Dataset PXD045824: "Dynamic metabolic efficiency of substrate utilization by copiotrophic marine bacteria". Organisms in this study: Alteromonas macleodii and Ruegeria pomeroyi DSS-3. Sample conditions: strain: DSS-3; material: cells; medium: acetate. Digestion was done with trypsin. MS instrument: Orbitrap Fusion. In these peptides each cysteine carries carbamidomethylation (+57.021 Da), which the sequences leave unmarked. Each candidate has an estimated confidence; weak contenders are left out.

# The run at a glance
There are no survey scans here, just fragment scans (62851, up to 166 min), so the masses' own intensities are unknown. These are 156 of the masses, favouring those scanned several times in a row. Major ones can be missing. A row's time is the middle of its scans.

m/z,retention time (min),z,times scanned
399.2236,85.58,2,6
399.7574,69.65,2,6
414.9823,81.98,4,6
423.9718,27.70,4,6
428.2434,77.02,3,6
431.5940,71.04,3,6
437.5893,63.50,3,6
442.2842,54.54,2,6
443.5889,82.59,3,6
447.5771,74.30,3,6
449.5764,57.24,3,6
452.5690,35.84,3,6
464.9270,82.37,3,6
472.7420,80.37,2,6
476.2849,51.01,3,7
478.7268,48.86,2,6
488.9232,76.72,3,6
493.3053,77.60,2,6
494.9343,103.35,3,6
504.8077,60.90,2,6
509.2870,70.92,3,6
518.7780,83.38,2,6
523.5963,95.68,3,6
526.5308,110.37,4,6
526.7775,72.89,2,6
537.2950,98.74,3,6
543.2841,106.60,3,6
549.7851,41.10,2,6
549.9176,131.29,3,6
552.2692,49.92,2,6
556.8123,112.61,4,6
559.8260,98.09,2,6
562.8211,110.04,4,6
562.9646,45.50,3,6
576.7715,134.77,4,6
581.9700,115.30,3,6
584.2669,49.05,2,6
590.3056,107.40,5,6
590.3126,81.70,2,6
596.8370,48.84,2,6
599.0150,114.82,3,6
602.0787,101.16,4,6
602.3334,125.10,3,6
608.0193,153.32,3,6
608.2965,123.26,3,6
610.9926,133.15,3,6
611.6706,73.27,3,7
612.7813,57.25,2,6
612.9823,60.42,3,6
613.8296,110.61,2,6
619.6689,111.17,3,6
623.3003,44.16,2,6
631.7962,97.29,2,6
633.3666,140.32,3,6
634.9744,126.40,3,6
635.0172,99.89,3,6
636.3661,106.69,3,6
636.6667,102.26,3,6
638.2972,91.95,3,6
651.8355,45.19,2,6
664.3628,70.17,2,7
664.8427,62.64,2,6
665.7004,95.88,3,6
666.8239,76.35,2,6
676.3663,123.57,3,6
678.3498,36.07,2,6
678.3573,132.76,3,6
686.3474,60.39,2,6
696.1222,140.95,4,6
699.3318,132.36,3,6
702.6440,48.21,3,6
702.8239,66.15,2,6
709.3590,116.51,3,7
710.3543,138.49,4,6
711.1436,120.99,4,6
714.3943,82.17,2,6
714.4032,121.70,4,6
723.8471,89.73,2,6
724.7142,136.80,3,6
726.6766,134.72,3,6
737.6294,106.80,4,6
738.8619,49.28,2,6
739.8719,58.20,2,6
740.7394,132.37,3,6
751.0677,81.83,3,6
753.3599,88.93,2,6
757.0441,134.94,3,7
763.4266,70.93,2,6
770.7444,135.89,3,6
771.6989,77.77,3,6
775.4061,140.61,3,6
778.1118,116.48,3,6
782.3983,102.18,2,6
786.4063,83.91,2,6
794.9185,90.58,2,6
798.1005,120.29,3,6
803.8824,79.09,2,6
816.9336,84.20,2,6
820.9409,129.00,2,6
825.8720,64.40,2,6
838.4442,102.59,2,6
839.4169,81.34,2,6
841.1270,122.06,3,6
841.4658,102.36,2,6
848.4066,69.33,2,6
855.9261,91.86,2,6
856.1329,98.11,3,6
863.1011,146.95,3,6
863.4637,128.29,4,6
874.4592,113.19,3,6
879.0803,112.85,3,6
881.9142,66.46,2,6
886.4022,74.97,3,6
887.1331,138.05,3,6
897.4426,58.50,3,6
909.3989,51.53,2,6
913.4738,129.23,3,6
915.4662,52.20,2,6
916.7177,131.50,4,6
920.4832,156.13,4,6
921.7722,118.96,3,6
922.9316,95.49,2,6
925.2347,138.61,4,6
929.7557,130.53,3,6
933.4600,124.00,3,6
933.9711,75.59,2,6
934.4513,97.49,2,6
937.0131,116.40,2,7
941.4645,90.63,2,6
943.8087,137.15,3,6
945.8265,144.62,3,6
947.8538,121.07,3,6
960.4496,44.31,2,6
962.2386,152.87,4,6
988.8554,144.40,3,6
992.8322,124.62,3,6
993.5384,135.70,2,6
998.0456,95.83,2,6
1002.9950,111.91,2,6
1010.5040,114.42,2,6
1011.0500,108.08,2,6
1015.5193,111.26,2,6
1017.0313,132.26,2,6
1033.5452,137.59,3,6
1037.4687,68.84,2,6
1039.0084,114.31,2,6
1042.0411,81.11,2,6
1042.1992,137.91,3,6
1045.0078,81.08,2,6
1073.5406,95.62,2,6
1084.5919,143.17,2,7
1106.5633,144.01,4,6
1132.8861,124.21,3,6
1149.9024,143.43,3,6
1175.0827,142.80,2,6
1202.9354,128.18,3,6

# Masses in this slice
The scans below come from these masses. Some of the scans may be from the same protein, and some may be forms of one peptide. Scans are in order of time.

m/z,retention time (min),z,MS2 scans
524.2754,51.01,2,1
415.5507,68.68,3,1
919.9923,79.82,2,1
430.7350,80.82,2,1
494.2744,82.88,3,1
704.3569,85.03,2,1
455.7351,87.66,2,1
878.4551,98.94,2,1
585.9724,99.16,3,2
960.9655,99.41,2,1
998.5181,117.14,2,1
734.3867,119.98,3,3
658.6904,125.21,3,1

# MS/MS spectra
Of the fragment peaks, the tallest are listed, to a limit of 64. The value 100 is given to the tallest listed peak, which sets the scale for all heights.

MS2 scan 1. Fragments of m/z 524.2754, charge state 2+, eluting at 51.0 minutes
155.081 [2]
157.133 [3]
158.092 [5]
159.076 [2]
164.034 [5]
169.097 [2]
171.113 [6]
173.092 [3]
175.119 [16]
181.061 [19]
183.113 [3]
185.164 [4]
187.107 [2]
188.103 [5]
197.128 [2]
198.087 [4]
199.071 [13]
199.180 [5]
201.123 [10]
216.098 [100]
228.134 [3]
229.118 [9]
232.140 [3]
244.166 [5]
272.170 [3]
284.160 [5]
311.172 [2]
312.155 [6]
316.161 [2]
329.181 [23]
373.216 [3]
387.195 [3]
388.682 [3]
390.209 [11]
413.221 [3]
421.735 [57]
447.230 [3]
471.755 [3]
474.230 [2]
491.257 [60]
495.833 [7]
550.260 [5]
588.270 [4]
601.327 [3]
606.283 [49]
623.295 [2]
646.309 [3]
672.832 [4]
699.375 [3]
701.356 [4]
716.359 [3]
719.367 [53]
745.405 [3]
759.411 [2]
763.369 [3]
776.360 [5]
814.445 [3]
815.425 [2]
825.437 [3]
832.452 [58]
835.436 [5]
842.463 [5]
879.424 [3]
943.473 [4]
Ion assignments:
b2 216.098
y5 491.257
y8 832.452
y7 719.367
y6 606.283
b3 329.181
y1 175.119
b2-NH3 199.071
y4 390.209
int(LD-CO) 201.123
int(LD) 229.118
b3-NH3 312.155
y1-NH3 158.092
a2 188.103
y6-H2O 588.270
y7-H2O 701.356
b2-H2O 198.087
y2 232.140
y9-H2O(2+) 471.755
y8-H2O 814.445
y5-NH3 474.230
y8-NH3 815.425
y3-NH3 316.161
b3-H2O 311.172
int(TG) 159.076
Leading candidate: SQLLDTGTGR
P(correct): 99%
Source protein: Metallo-beta-lactamase domain-containing protein (SPO2743, Q5LPV6)

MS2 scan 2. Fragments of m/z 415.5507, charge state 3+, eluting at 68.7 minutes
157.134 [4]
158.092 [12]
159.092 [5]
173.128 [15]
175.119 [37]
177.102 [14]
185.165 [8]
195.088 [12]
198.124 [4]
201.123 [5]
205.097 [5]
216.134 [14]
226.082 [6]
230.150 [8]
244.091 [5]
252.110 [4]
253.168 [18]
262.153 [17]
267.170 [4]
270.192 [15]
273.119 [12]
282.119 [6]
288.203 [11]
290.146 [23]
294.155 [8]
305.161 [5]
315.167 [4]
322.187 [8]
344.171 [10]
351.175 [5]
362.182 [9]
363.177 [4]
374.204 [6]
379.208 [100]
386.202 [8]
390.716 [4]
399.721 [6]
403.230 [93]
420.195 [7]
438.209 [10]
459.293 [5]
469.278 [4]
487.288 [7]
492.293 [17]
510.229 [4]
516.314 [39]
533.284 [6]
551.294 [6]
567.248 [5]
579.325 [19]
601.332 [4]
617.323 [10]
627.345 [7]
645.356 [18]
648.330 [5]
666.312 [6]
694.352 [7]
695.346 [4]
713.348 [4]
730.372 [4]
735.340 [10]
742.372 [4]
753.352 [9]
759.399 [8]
Ion assignments:
y3 379.208
y1 175.119
y5 579.325
y4 492.293
y1-NH3 158.092
b8-H2O 735.340
b5 438.209
y3-NH3 362.182
b8 753.352
b3 294.155
y2 322.187
b5-H2O 420.195
y6 694.352
b6 551.294
b6-H2O 533.284
int(HGS) 282.119
b4 351.175
y2-NH3 305.161
int(GHG) 252.110
Leading candidate: VGHGSIDSLGFR
P(correct): 99%
Source protein: Metallo-beta-lactamase domain-containing protein (SPO2743, Q5LPV6)
Probably co-isolated: SKTGINELLRD (3+), giving b2 216.134, y2 290.146, b4 374.204, y3 403.230, b5 487.288, y4 516.314, b6 601.332, y5 645.356, b7 730.372, y6 759.399

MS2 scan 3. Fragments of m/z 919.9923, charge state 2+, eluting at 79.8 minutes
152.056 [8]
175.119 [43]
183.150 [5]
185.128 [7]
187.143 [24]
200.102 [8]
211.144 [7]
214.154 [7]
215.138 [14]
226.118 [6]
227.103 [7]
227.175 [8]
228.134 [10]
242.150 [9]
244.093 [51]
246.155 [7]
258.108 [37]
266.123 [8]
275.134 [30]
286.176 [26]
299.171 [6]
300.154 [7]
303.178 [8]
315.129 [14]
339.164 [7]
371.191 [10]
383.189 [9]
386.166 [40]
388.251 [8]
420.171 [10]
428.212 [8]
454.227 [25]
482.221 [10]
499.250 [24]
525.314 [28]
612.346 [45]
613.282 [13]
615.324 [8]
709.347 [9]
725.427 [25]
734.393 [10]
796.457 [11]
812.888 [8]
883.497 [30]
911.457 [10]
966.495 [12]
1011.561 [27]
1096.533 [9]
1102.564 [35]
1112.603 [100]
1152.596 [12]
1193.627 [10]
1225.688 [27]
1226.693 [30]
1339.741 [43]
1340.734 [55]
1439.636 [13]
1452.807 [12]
Ion assignments:
y10 1112.603
y12+i 1340.734
int(DQ) 244.093
y5 612.346
y12 1339.741
b4 386.166
b3 258.108
y11+i 1226.693
y8 883.497
y4 525.314
y9 1011.561
y11 1225.688
y6 725.427
b5 499.250
int(IT-CO) 187.143
int(IT) 215.138
int(ADQ) 315.129
y13 1452.807
y7 796.457
int(LN) 228.134
b5-NH3 482.221
b11-NH3 1096.533
int(QL) 242.150
b7-NH3 709.347
y3 388.251
int(ADQL) 428.212
int(HQ) 266.123
int(AL) 185.128
int(QL-CO) 214.154
Leading candidate: AADQLNITQSALSHQIK selected as M+1
P(correct): 99%
Source protein: HTH-type transcriptional regulator MetR (metR, Q5LP37)

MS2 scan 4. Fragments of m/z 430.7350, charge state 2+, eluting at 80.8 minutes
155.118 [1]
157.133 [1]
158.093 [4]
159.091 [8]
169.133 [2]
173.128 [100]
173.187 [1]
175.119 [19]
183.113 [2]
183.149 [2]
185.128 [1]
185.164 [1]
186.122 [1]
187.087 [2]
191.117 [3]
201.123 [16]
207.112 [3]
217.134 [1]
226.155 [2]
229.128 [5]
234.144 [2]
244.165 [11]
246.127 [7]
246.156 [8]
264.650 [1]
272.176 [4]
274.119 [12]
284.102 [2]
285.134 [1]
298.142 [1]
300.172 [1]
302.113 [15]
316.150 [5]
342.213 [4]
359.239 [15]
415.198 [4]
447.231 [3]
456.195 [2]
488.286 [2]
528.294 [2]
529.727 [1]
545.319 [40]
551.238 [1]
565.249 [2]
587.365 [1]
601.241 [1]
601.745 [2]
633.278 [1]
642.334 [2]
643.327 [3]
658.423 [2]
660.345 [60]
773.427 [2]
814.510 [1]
Ion assignments:
a2 173.128
y5 660.345
y4 545.319
y1 175.119
b2 201.123
y3 359.239
int(DW) 302.113
int(DW-CO) 274.119
y2 246.156
immonium W 159.091
y2-NH3 229.128
b3 316.150
int(WI-CO) 272.176
y3-NH3 342.213
y1-NH3 158.093
int(LDW) 415.198
y6 773.427
y5-H2O 642.334
y4-NH3 528.294
b2-H2O 183.113
int(IA) 185.128
int(WI) 300.172
b3-H2O 298.142
int(IA-CO) 157.133
y4-NH3(2+) 264.650
Leading candidate: SLDWIAR
P(correct): 99%
Source protein: Metallo-beta-lactamase domain-containing protein (SPO2743, Q5LPV6)

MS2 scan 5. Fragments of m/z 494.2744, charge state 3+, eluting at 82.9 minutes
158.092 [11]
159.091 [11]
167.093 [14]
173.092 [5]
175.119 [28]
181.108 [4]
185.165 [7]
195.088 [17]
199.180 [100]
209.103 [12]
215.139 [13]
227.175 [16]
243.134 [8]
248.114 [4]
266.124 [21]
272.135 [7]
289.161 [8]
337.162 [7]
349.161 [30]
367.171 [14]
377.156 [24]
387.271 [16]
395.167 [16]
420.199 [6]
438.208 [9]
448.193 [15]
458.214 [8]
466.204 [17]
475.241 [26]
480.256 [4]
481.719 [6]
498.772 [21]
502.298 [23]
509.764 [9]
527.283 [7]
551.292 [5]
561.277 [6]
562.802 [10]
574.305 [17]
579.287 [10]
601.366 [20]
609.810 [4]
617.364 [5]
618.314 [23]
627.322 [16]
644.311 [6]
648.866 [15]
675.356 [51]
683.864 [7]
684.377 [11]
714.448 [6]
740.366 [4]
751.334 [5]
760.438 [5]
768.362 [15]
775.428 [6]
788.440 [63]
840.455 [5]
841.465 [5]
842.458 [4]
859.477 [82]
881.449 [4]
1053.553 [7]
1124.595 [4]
Ion assignments:
a2 199.180
y7 859.477
y6 788.440
y5 675.356
y1 175.119
y3 475.241
y11-H2O(2+) 618.314
int(AGH) 266.124
y8(2+) 498.772
y4 574.305
int(GH) 195.088
y11(2+) 627.322
int(EAGH) 395.167
b2 227.175
int(GH-CO) 167.093
int(LT) 215.139
int(HA) 209.103
immonium W 159.091
y1-NH3 158.092
y10(2+) 562.802
y2 289.161
int(IE) 243.134
y3-NH3 458.214
int(AGHA) 337.162
y12(2+) 683.864
y9(2+) 527.283
y2-NH3 272.135
y9 1053.553
y7-H2O 841.465
y10 1124.595
int(HA-CO) 181.108
y7-NH3 842.458
Leading candidate: LIEAGHALTVWNR selected as M+1
P(correct): 90%
Source protein: Saccharopine dehydrogenase, putative (SPO3309, Q5LNA3)
Probably co-isolated: NAAREPEIVDLVR (3+), giving y3 387.271, y4 502.298, y5 601.366, y6 714.448, b7 768.362, b8 881.449

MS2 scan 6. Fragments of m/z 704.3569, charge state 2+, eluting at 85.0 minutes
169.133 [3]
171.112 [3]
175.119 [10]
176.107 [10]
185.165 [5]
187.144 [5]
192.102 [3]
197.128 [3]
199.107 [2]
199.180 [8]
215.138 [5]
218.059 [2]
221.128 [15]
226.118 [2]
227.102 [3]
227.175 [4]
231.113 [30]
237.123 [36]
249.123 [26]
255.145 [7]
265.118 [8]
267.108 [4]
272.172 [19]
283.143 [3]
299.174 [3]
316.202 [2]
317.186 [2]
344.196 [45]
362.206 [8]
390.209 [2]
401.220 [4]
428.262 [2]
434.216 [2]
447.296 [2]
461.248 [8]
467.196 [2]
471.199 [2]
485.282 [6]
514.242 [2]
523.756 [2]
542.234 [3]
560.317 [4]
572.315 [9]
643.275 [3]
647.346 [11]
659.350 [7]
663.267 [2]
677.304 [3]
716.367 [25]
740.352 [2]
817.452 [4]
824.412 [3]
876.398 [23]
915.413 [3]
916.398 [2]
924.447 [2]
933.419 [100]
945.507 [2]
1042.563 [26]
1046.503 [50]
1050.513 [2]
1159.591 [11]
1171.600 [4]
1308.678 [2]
Ion assignments:
y10 933.419
y11 1046.503
b3-H2O 344.196
b2-H2O 231.113
b2 249.123
y8 716.367
y9 876.398
y2 272.172
a2 221.128
y12 1159.591
y1 175.119
y6 572.315
int(IL-CO) 199.180
b3 362.206
y2-NH3 255.145
y7 659.350
y5 485.282
int(TI) 215.138
int(TI-CO) 187.144
int(IL) 227.175
int(VP-CO) 169.133
y10-H2O 915.413
int(VP) 197.128
int(LG) 171.112
int(GC) 218.059
y4 428.262
y10-NH3 916.398
y11(2+) 523.756
Leading candidate: FTILGCGSSGGVPR
P(correct): 99%
Source protein: Metallo-beta-lactamase domain-containing protein (SPO2743, Q5LPV6)
Probably co-isolated: TYYTAGFHEPGAGLSVATNR (3+), giving b2 265.118, y3 390.209, y4 461.248, y5 560.317, y6 647.346, y8 817.452, y10 945.507, y11 1042.563, y12 1171.600

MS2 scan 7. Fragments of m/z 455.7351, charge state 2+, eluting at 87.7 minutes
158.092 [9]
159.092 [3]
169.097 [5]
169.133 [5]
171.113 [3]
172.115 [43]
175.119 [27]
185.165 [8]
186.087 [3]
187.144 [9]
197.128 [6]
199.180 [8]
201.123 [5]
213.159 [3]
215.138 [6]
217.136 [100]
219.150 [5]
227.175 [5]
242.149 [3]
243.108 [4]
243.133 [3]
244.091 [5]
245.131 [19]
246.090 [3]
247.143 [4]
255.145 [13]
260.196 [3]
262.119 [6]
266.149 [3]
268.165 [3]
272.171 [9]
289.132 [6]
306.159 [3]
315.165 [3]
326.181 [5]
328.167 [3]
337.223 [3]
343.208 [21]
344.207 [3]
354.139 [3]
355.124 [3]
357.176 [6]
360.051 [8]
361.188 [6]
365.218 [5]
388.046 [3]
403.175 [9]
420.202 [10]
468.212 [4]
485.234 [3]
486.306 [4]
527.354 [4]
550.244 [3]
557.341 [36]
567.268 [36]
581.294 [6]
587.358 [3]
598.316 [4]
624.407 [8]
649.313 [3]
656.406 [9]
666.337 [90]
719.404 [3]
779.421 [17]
Ion assignments:
a2 217.136
y5 666.337
y4 567.268
y1 175.119
b2 245.131
y6 779.421
y3 420.202
y1-NH3 158.092
y3-NH3 403.175
int(IV-CO) 185.165
y2-NH3 289.132
int(VFN) 361.188
int(FN) 262.119
int(VF-CO) 219.150
int(VF) 247.143
y4-NH3 550.244
int(IV) 213.159
y5-NH3 649.313
y2 306.159
int(NM) 246.090
Leading candidate: MIVFNMR
P(correct): 99%
Source protein: Metallo-beta-lactamase domain-containing protein (SPO2743, Q5LPV6)
Probably co-isolated: IGADVITAPPAVIK (3+), giving b2 171.113, b3 242.149, y2 260.196, b4 357.176, y5 527.354, y6 624.407

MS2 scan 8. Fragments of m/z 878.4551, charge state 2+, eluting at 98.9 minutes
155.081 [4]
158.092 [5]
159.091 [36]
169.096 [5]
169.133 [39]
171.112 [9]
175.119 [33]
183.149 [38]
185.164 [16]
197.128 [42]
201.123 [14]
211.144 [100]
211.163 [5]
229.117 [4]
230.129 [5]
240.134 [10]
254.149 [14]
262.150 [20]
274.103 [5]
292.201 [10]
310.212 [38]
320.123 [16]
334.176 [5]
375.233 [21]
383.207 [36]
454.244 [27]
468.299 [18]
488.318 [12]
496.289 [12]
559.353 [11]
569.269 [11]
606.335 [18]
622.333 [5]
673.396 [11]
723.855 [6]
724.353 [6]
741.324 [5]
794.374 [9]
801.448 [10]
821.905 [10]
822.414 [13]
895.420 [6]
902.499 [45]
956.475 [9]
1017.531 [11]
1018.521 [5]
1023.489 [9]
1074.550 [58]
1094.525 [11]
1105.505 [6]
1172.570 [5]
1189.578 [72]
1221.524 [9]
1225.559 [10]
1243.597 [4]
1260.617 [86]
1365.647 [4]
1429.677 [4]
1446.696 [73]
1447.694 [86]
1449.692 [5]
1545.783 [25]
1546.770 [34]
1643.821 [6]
Ion assignments:
b2 211.144
y13+i 1447.694
y12 1260.617
y13 1446.696
y11 1189.578
y10 1074.550
y8 902.499
int(PV) 197.128
int(PV-CO) 169.133
b3 310.212
a2 183.149
immonium W 159.091
int(PVW) 383.207
y1 175.119
int(PVWA) 454.244
y3 375.233
y2 262.150
a4 468.299
int(LS) 201.123
y4 488.318
b4 496.289
y6 673.396
y9 1017.531
y5 559.353
int(PVWAD) 569.269
b3-H2O 292.201
y15(2+) 821.905
y7 801.448
y13(2+)+i 724.353
y13(2+) 723.855
y1-NH3 158.092
int(GDT) 274.103
y12-NH3 1243.597
y13-NH3 1429.677
Leading candidate: IPVWADGDTQNALLSR
P(correct): 99%
Source protein: Metallo-beta-lactamase domain-containing protein (SPO2743, Q5LPV6)

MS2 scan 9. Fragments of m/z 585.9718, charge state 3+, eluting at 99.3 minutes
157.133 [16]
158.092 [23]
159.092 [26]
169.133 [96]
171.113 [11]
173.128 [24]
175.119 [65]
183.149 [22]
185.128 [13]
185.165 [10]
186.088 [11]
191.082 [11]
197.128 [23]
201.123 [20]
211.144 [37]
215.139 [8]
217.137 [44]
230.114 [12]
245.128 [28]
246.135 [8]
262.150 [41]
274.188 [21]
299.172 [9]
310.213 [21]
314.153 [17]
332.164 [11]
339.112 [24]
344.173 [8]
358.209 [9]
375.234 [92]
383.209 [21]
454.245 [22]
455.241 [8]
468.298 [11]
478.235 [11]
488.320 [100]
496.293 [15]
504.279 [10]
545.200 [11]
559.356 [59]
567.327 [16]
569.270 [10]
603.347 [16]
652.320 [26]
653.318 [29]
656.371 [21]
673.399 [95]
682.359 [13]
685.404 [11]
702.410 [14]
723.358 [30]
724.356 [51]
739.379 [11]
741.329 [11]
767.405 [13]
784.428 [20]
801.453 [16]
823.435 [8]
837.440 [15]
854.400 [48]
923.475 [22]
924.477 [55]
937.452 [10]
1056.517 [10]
The same neutral mass as scan 8, in a different charge state and at about the same time. Recurring here: that scan's b4, y1, y2, y3, y4, y5, y6 and y7.
Ion assignments:
y4 488.320
int(PV-CO) 169.133
y6 673.399
y3 375.234
y1 175.119
y5 559.356
b8 854.400
y2 262.150
b2 211.144
y2-NH3 245.128
immonium W 159.092
int(LS-CO) 173.128
y1-NH3 158.092
int(PV) 197.128
a2 183.149
int(PVWA) 454.245
b3 310.213
y6-NH3 656.371
int(PVW) 383.209
int(LS) 201.123
y7-NH3 784.428
b5 567.327
int(AL-CO) 157.133
y7 801.453
b4 496.293
int(AL) 185.128
b6 682.359
int(TQ) 230.114
a4 468.298
int(NA) 186.088
b7 739.379
int(PVWAD) 569.270
b9-H2O 937.452
int(NAL) 299.172
y3-NH3 358.209
Leading candidate: IPVWADGDTQNALLSR
P(correct): 98%
Source protein: Metallo-beta-lactamase domain-containing protein (SPO2743, Q5LPV6)

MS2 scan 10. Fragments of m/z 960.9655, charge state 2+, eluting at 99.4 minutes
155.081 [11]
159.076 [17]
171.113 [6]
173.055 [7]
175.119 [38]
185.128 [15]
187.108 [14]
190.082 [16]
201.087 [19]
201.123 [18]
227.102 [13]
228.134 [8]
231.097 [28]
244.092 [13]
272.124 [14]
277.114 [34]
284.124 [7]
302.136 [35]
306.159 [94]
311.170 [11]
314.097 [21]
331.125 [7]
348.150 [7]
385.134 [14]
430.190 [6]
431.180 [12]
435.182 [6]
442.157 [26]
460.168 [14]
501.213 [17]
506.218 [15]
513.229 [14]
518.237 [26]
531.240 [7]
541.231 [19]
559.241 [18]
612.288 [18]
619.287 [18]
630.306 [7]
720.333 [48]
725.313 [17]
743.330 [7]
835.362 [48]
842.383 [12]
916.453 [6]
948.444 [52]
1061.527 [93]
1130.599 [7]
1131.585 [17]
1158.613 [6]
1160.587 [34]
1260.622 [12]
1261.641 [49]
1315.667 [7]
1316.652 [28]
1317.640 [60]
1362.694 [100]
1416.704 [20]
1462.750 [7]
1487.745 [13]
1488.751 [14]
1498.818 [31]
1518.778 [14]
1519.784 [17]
Ion assignments:
y12 1362.694
y2 306.159
y9 1061.527
y8 948.444
y11 1261.641
y6 720.333
y7 835.362
y1 175.119
y10 1160.587
y4 518.237
b5-H2O 442.157
b3-H2O 314.097
b6-H2O 541.231
b6 559.241
y5 619.287
int(VT) 201.123
y4-NH3 501.213
y14+i 1519.784
b4-H2O 385.134
y14 1518.778
b5 460.168
int(DAG) 244.092
b9-H2O 842.383
int(AGV) 228.134
a6 531.240
int(SDAG) 331.125
Leading candidate: ESDAGVTTVLIDTTPDMR
P(correct): 99%
Source protein: Metallo-beta-lactamase domain-containing protein (SPO2743, Q5LPV6)

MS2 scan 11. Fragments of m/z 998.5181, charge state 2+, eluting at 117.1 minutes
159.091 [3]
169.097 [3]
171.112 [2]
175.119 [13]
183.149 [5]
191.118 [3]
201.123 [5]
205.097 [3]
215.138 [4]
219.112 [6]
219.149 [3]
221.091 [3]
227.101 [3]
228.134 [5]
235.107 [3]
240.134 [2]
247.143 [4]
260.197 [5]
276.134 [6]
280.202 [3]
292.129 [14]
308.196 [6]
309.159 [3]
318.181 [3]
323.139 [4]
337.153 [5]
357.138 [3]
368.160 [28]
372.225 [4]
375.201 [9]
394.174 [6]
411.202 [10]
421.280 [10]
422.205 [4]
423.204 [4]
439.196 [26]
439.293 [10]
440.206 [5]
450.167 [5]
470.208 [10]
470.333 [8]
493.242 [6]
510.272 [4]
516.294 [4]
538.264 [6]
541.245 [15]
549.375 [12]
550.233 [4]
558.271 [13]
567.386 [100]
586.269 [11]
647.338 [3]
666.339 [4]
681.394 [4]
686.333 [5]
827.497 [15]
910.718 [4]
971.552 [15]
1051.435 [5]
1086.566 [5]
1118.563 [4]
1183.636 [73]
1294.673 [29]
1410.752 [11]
Ion assignments:
y5 567.386
y11 1183.636
y12-NH3 1294.673
b3 368.160
b4 439.196
y7 827.497
y9 971.552
int(GYA) 292.129
a5 558.271
y13 1410.752
b5 586.269
a4 411.202
int(PPIL) 421.280
int(FVQ) 375.201
y4 470.333
int(PPI) 308.196
int(AF) 219.112
y2 260.197
int(VQ) 228.134
int(FV) 247.143
int(PYPPIL) 681.394
b2 205.097
int(YA) 235.107
int(FV-CO) 219.149
y12-H2O(2+) 647.338
int(PDGS) 357.138
int(AFV) 318.181
int(AF-CO) 191.118
int(GY) 221.091
Leading candidate: FGYAFVQPDGSPYPPILK
P(correct): 99%
Source protein: Metallo-beta-lactamase domain-containing protein (SPO2743, Q5LPV6)

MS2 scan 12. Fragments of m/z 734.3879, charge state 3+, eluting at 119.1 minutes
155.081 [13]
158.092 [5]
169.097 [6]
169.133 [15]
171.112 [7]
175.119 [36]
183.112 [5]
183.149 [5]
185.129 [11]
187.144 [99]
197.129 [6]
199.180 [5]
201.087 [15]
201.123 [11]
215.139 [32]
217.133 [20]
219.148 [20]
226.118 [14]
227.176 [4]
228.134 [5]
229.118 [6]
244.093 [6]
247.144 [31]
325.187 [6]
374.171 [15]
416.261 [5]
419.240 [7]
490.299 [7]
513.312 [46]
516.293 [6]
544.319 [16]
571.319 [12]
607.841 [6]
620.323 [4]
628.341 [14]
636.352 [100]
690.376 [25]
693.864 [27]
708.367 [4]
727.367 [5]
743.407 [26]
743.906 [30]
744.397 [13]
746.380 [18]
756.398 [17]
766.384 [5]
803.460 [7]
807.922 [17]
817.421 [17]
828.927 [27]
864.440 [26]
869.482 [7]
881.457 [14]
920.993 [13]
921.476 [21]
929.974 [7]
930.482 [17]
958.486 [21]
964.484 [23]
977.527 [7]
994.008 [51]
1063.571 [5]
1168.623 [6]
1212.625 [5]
Ion assignments:
y12(2+) 636.352
a2 187.144
y19(2+) 994.008
y1 175.119
b2 215.139
y14(2+)+i 743.906
y13(2+) 693.864
y14(2+) 743.407
y17-NH3(2+) 921.476
y18(2+) 958.486
y15(2+) 807.922
int(PFE) 374.171
y16(2+) 881.457
int(AGP) 226.118
int(GP) 155.081
int(IA) 185.129
int(EV-CO) 201.123
y3 419.240
y17(2+) 929.974
y11(2+) 607.841
int(EV) 229.118
b4-H2O 325.187
b2-H2O 197.129
y1-NH3 158.092
Leading candidate: TIAGPFEVDGPGGPIAFRPFR
P(correct): 99%
Source protein: Metallo-beta-lactamase domain-containing protein (SPO2743, Q5LPV6)

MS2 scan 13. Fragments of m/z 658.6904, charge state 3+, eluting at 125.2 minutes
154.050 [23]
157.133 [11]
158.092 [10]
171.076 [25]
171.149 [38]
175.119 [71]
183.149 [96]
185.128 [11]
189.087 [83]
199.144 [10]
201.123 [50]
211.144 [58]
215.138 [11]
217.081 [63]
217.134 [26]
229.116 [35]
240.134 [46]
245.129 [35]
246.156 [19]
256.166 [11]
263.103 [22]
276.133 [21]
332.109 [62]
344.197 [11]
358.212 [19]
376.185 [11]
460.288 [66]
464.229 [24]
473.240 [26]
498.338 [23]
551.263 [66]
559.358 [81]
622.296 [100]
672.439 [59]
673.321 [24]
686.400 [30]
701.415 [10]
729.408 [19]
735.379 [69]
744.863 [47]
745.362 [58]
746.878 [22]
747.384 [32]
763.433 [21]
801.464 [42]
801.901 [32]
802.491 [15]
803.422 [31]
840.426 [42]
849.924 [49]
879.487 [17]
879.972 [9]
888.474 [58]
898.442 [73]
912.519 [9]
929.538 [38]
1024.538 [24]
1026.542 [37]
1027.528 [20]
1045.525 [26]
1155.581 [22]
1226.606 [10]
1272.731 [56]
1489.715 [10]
Ion assignments:
a2 189.087
y5 559.358
y1 175.119
y4 460.288
b2 217.081
b3 332.109
y6 672.439
y11 1272.731
y8 929.538
b9 1045.525
y2 246.156
y15(2+) 879.487
int(PFV) 344.197
y1-NH3 158.092
y8-NH3 912.519
Leading candidate: SEDLEKPFVQELVTLAR
P(correct): 99%
Source protein: HTH-type transcriptional regulator MetR (metR, Q5LP37)
Probably co-isolated: GAFPLFDAEKYLASGTMR (3+), giving b3 276.133, y4 464.229, y5 551.263, y6 622.296, y7 735.379, y8 898.442, y9 1026.542, y10 1155.581

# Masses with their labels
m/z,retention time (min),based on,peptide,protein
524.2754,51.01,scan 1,SQLLDTGTGR,Metallo-beta-lactamase domain-containing protein (Q5LPV6)
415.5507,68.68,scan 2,VGHGSIDSLGFR,Metallo-beta-lactamase domain-containing protein (Q5LPV6)
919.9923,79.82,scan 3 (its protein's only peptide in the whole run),AADQLNITQSALSHQIK selected as M+1,metR (rests on one peptide)
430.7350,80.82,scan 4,SLDWIAR,Metallo-beta-lactamase domain-containing protein (Q5LPV6)
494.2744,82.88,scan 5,LIEAGHALTVWNR selected as M+1,"Saccharopine dehydrogenase, putative (Q5LNA3)"
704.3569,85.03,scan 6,FTILGCGSSGGVPR,Metallo-beta-lactamase domain-containing protein (Q5LPV6)
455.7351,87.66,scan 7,MIVFNMR,Metallo-beta-lactamase domain-containing protein (Q5LPV6)
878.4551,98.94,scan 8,IPVWADGDTQNALLSR,Metallo-beta-lactamase domain-containing protein (Q5LPV6)
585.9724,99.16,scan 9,IPVWADGDTQNALLSR,Metallo-beta-lactamase domain-containing protein (Q5LPV6)
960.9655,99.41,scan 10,ESDAGVTTVLIDTTPDMR,Metallo-beta-lactamase domain-containing protein (Q5LPV6)
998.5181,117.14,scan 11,FGYAFVQPDGSPYPPILK,Metallo-beta-lactamase domain-containing protein (Q5LPV6)
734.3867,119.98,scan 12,TIAGPFEVDGPGGPIAFRPFR,Metallo-beta-lactamase domain-containing protein (Q5LPV6)
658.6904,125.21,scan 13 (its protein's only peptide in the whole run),SEDLEKPFVQELVTLAR,metR (rests on one peptide)

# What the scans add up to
- Scans 1, 2, 4, 6, 7, 8, 9, 10, 11 and 12: 9 peptides of Metallo-beta-lactamase domain-containing protein (SPO2743, Q5LPV6). These scans cover residues 7-20, 47-74, 96-102, 105-138, 141-173 and 219-225 of its 266 residues.
- Scans 3 and 13: 2 peptides of HTH-type transcriptional regulator MetR (metR, Q5LP37). These scans cover residues 23-39 and 276-292 of its 301 residues.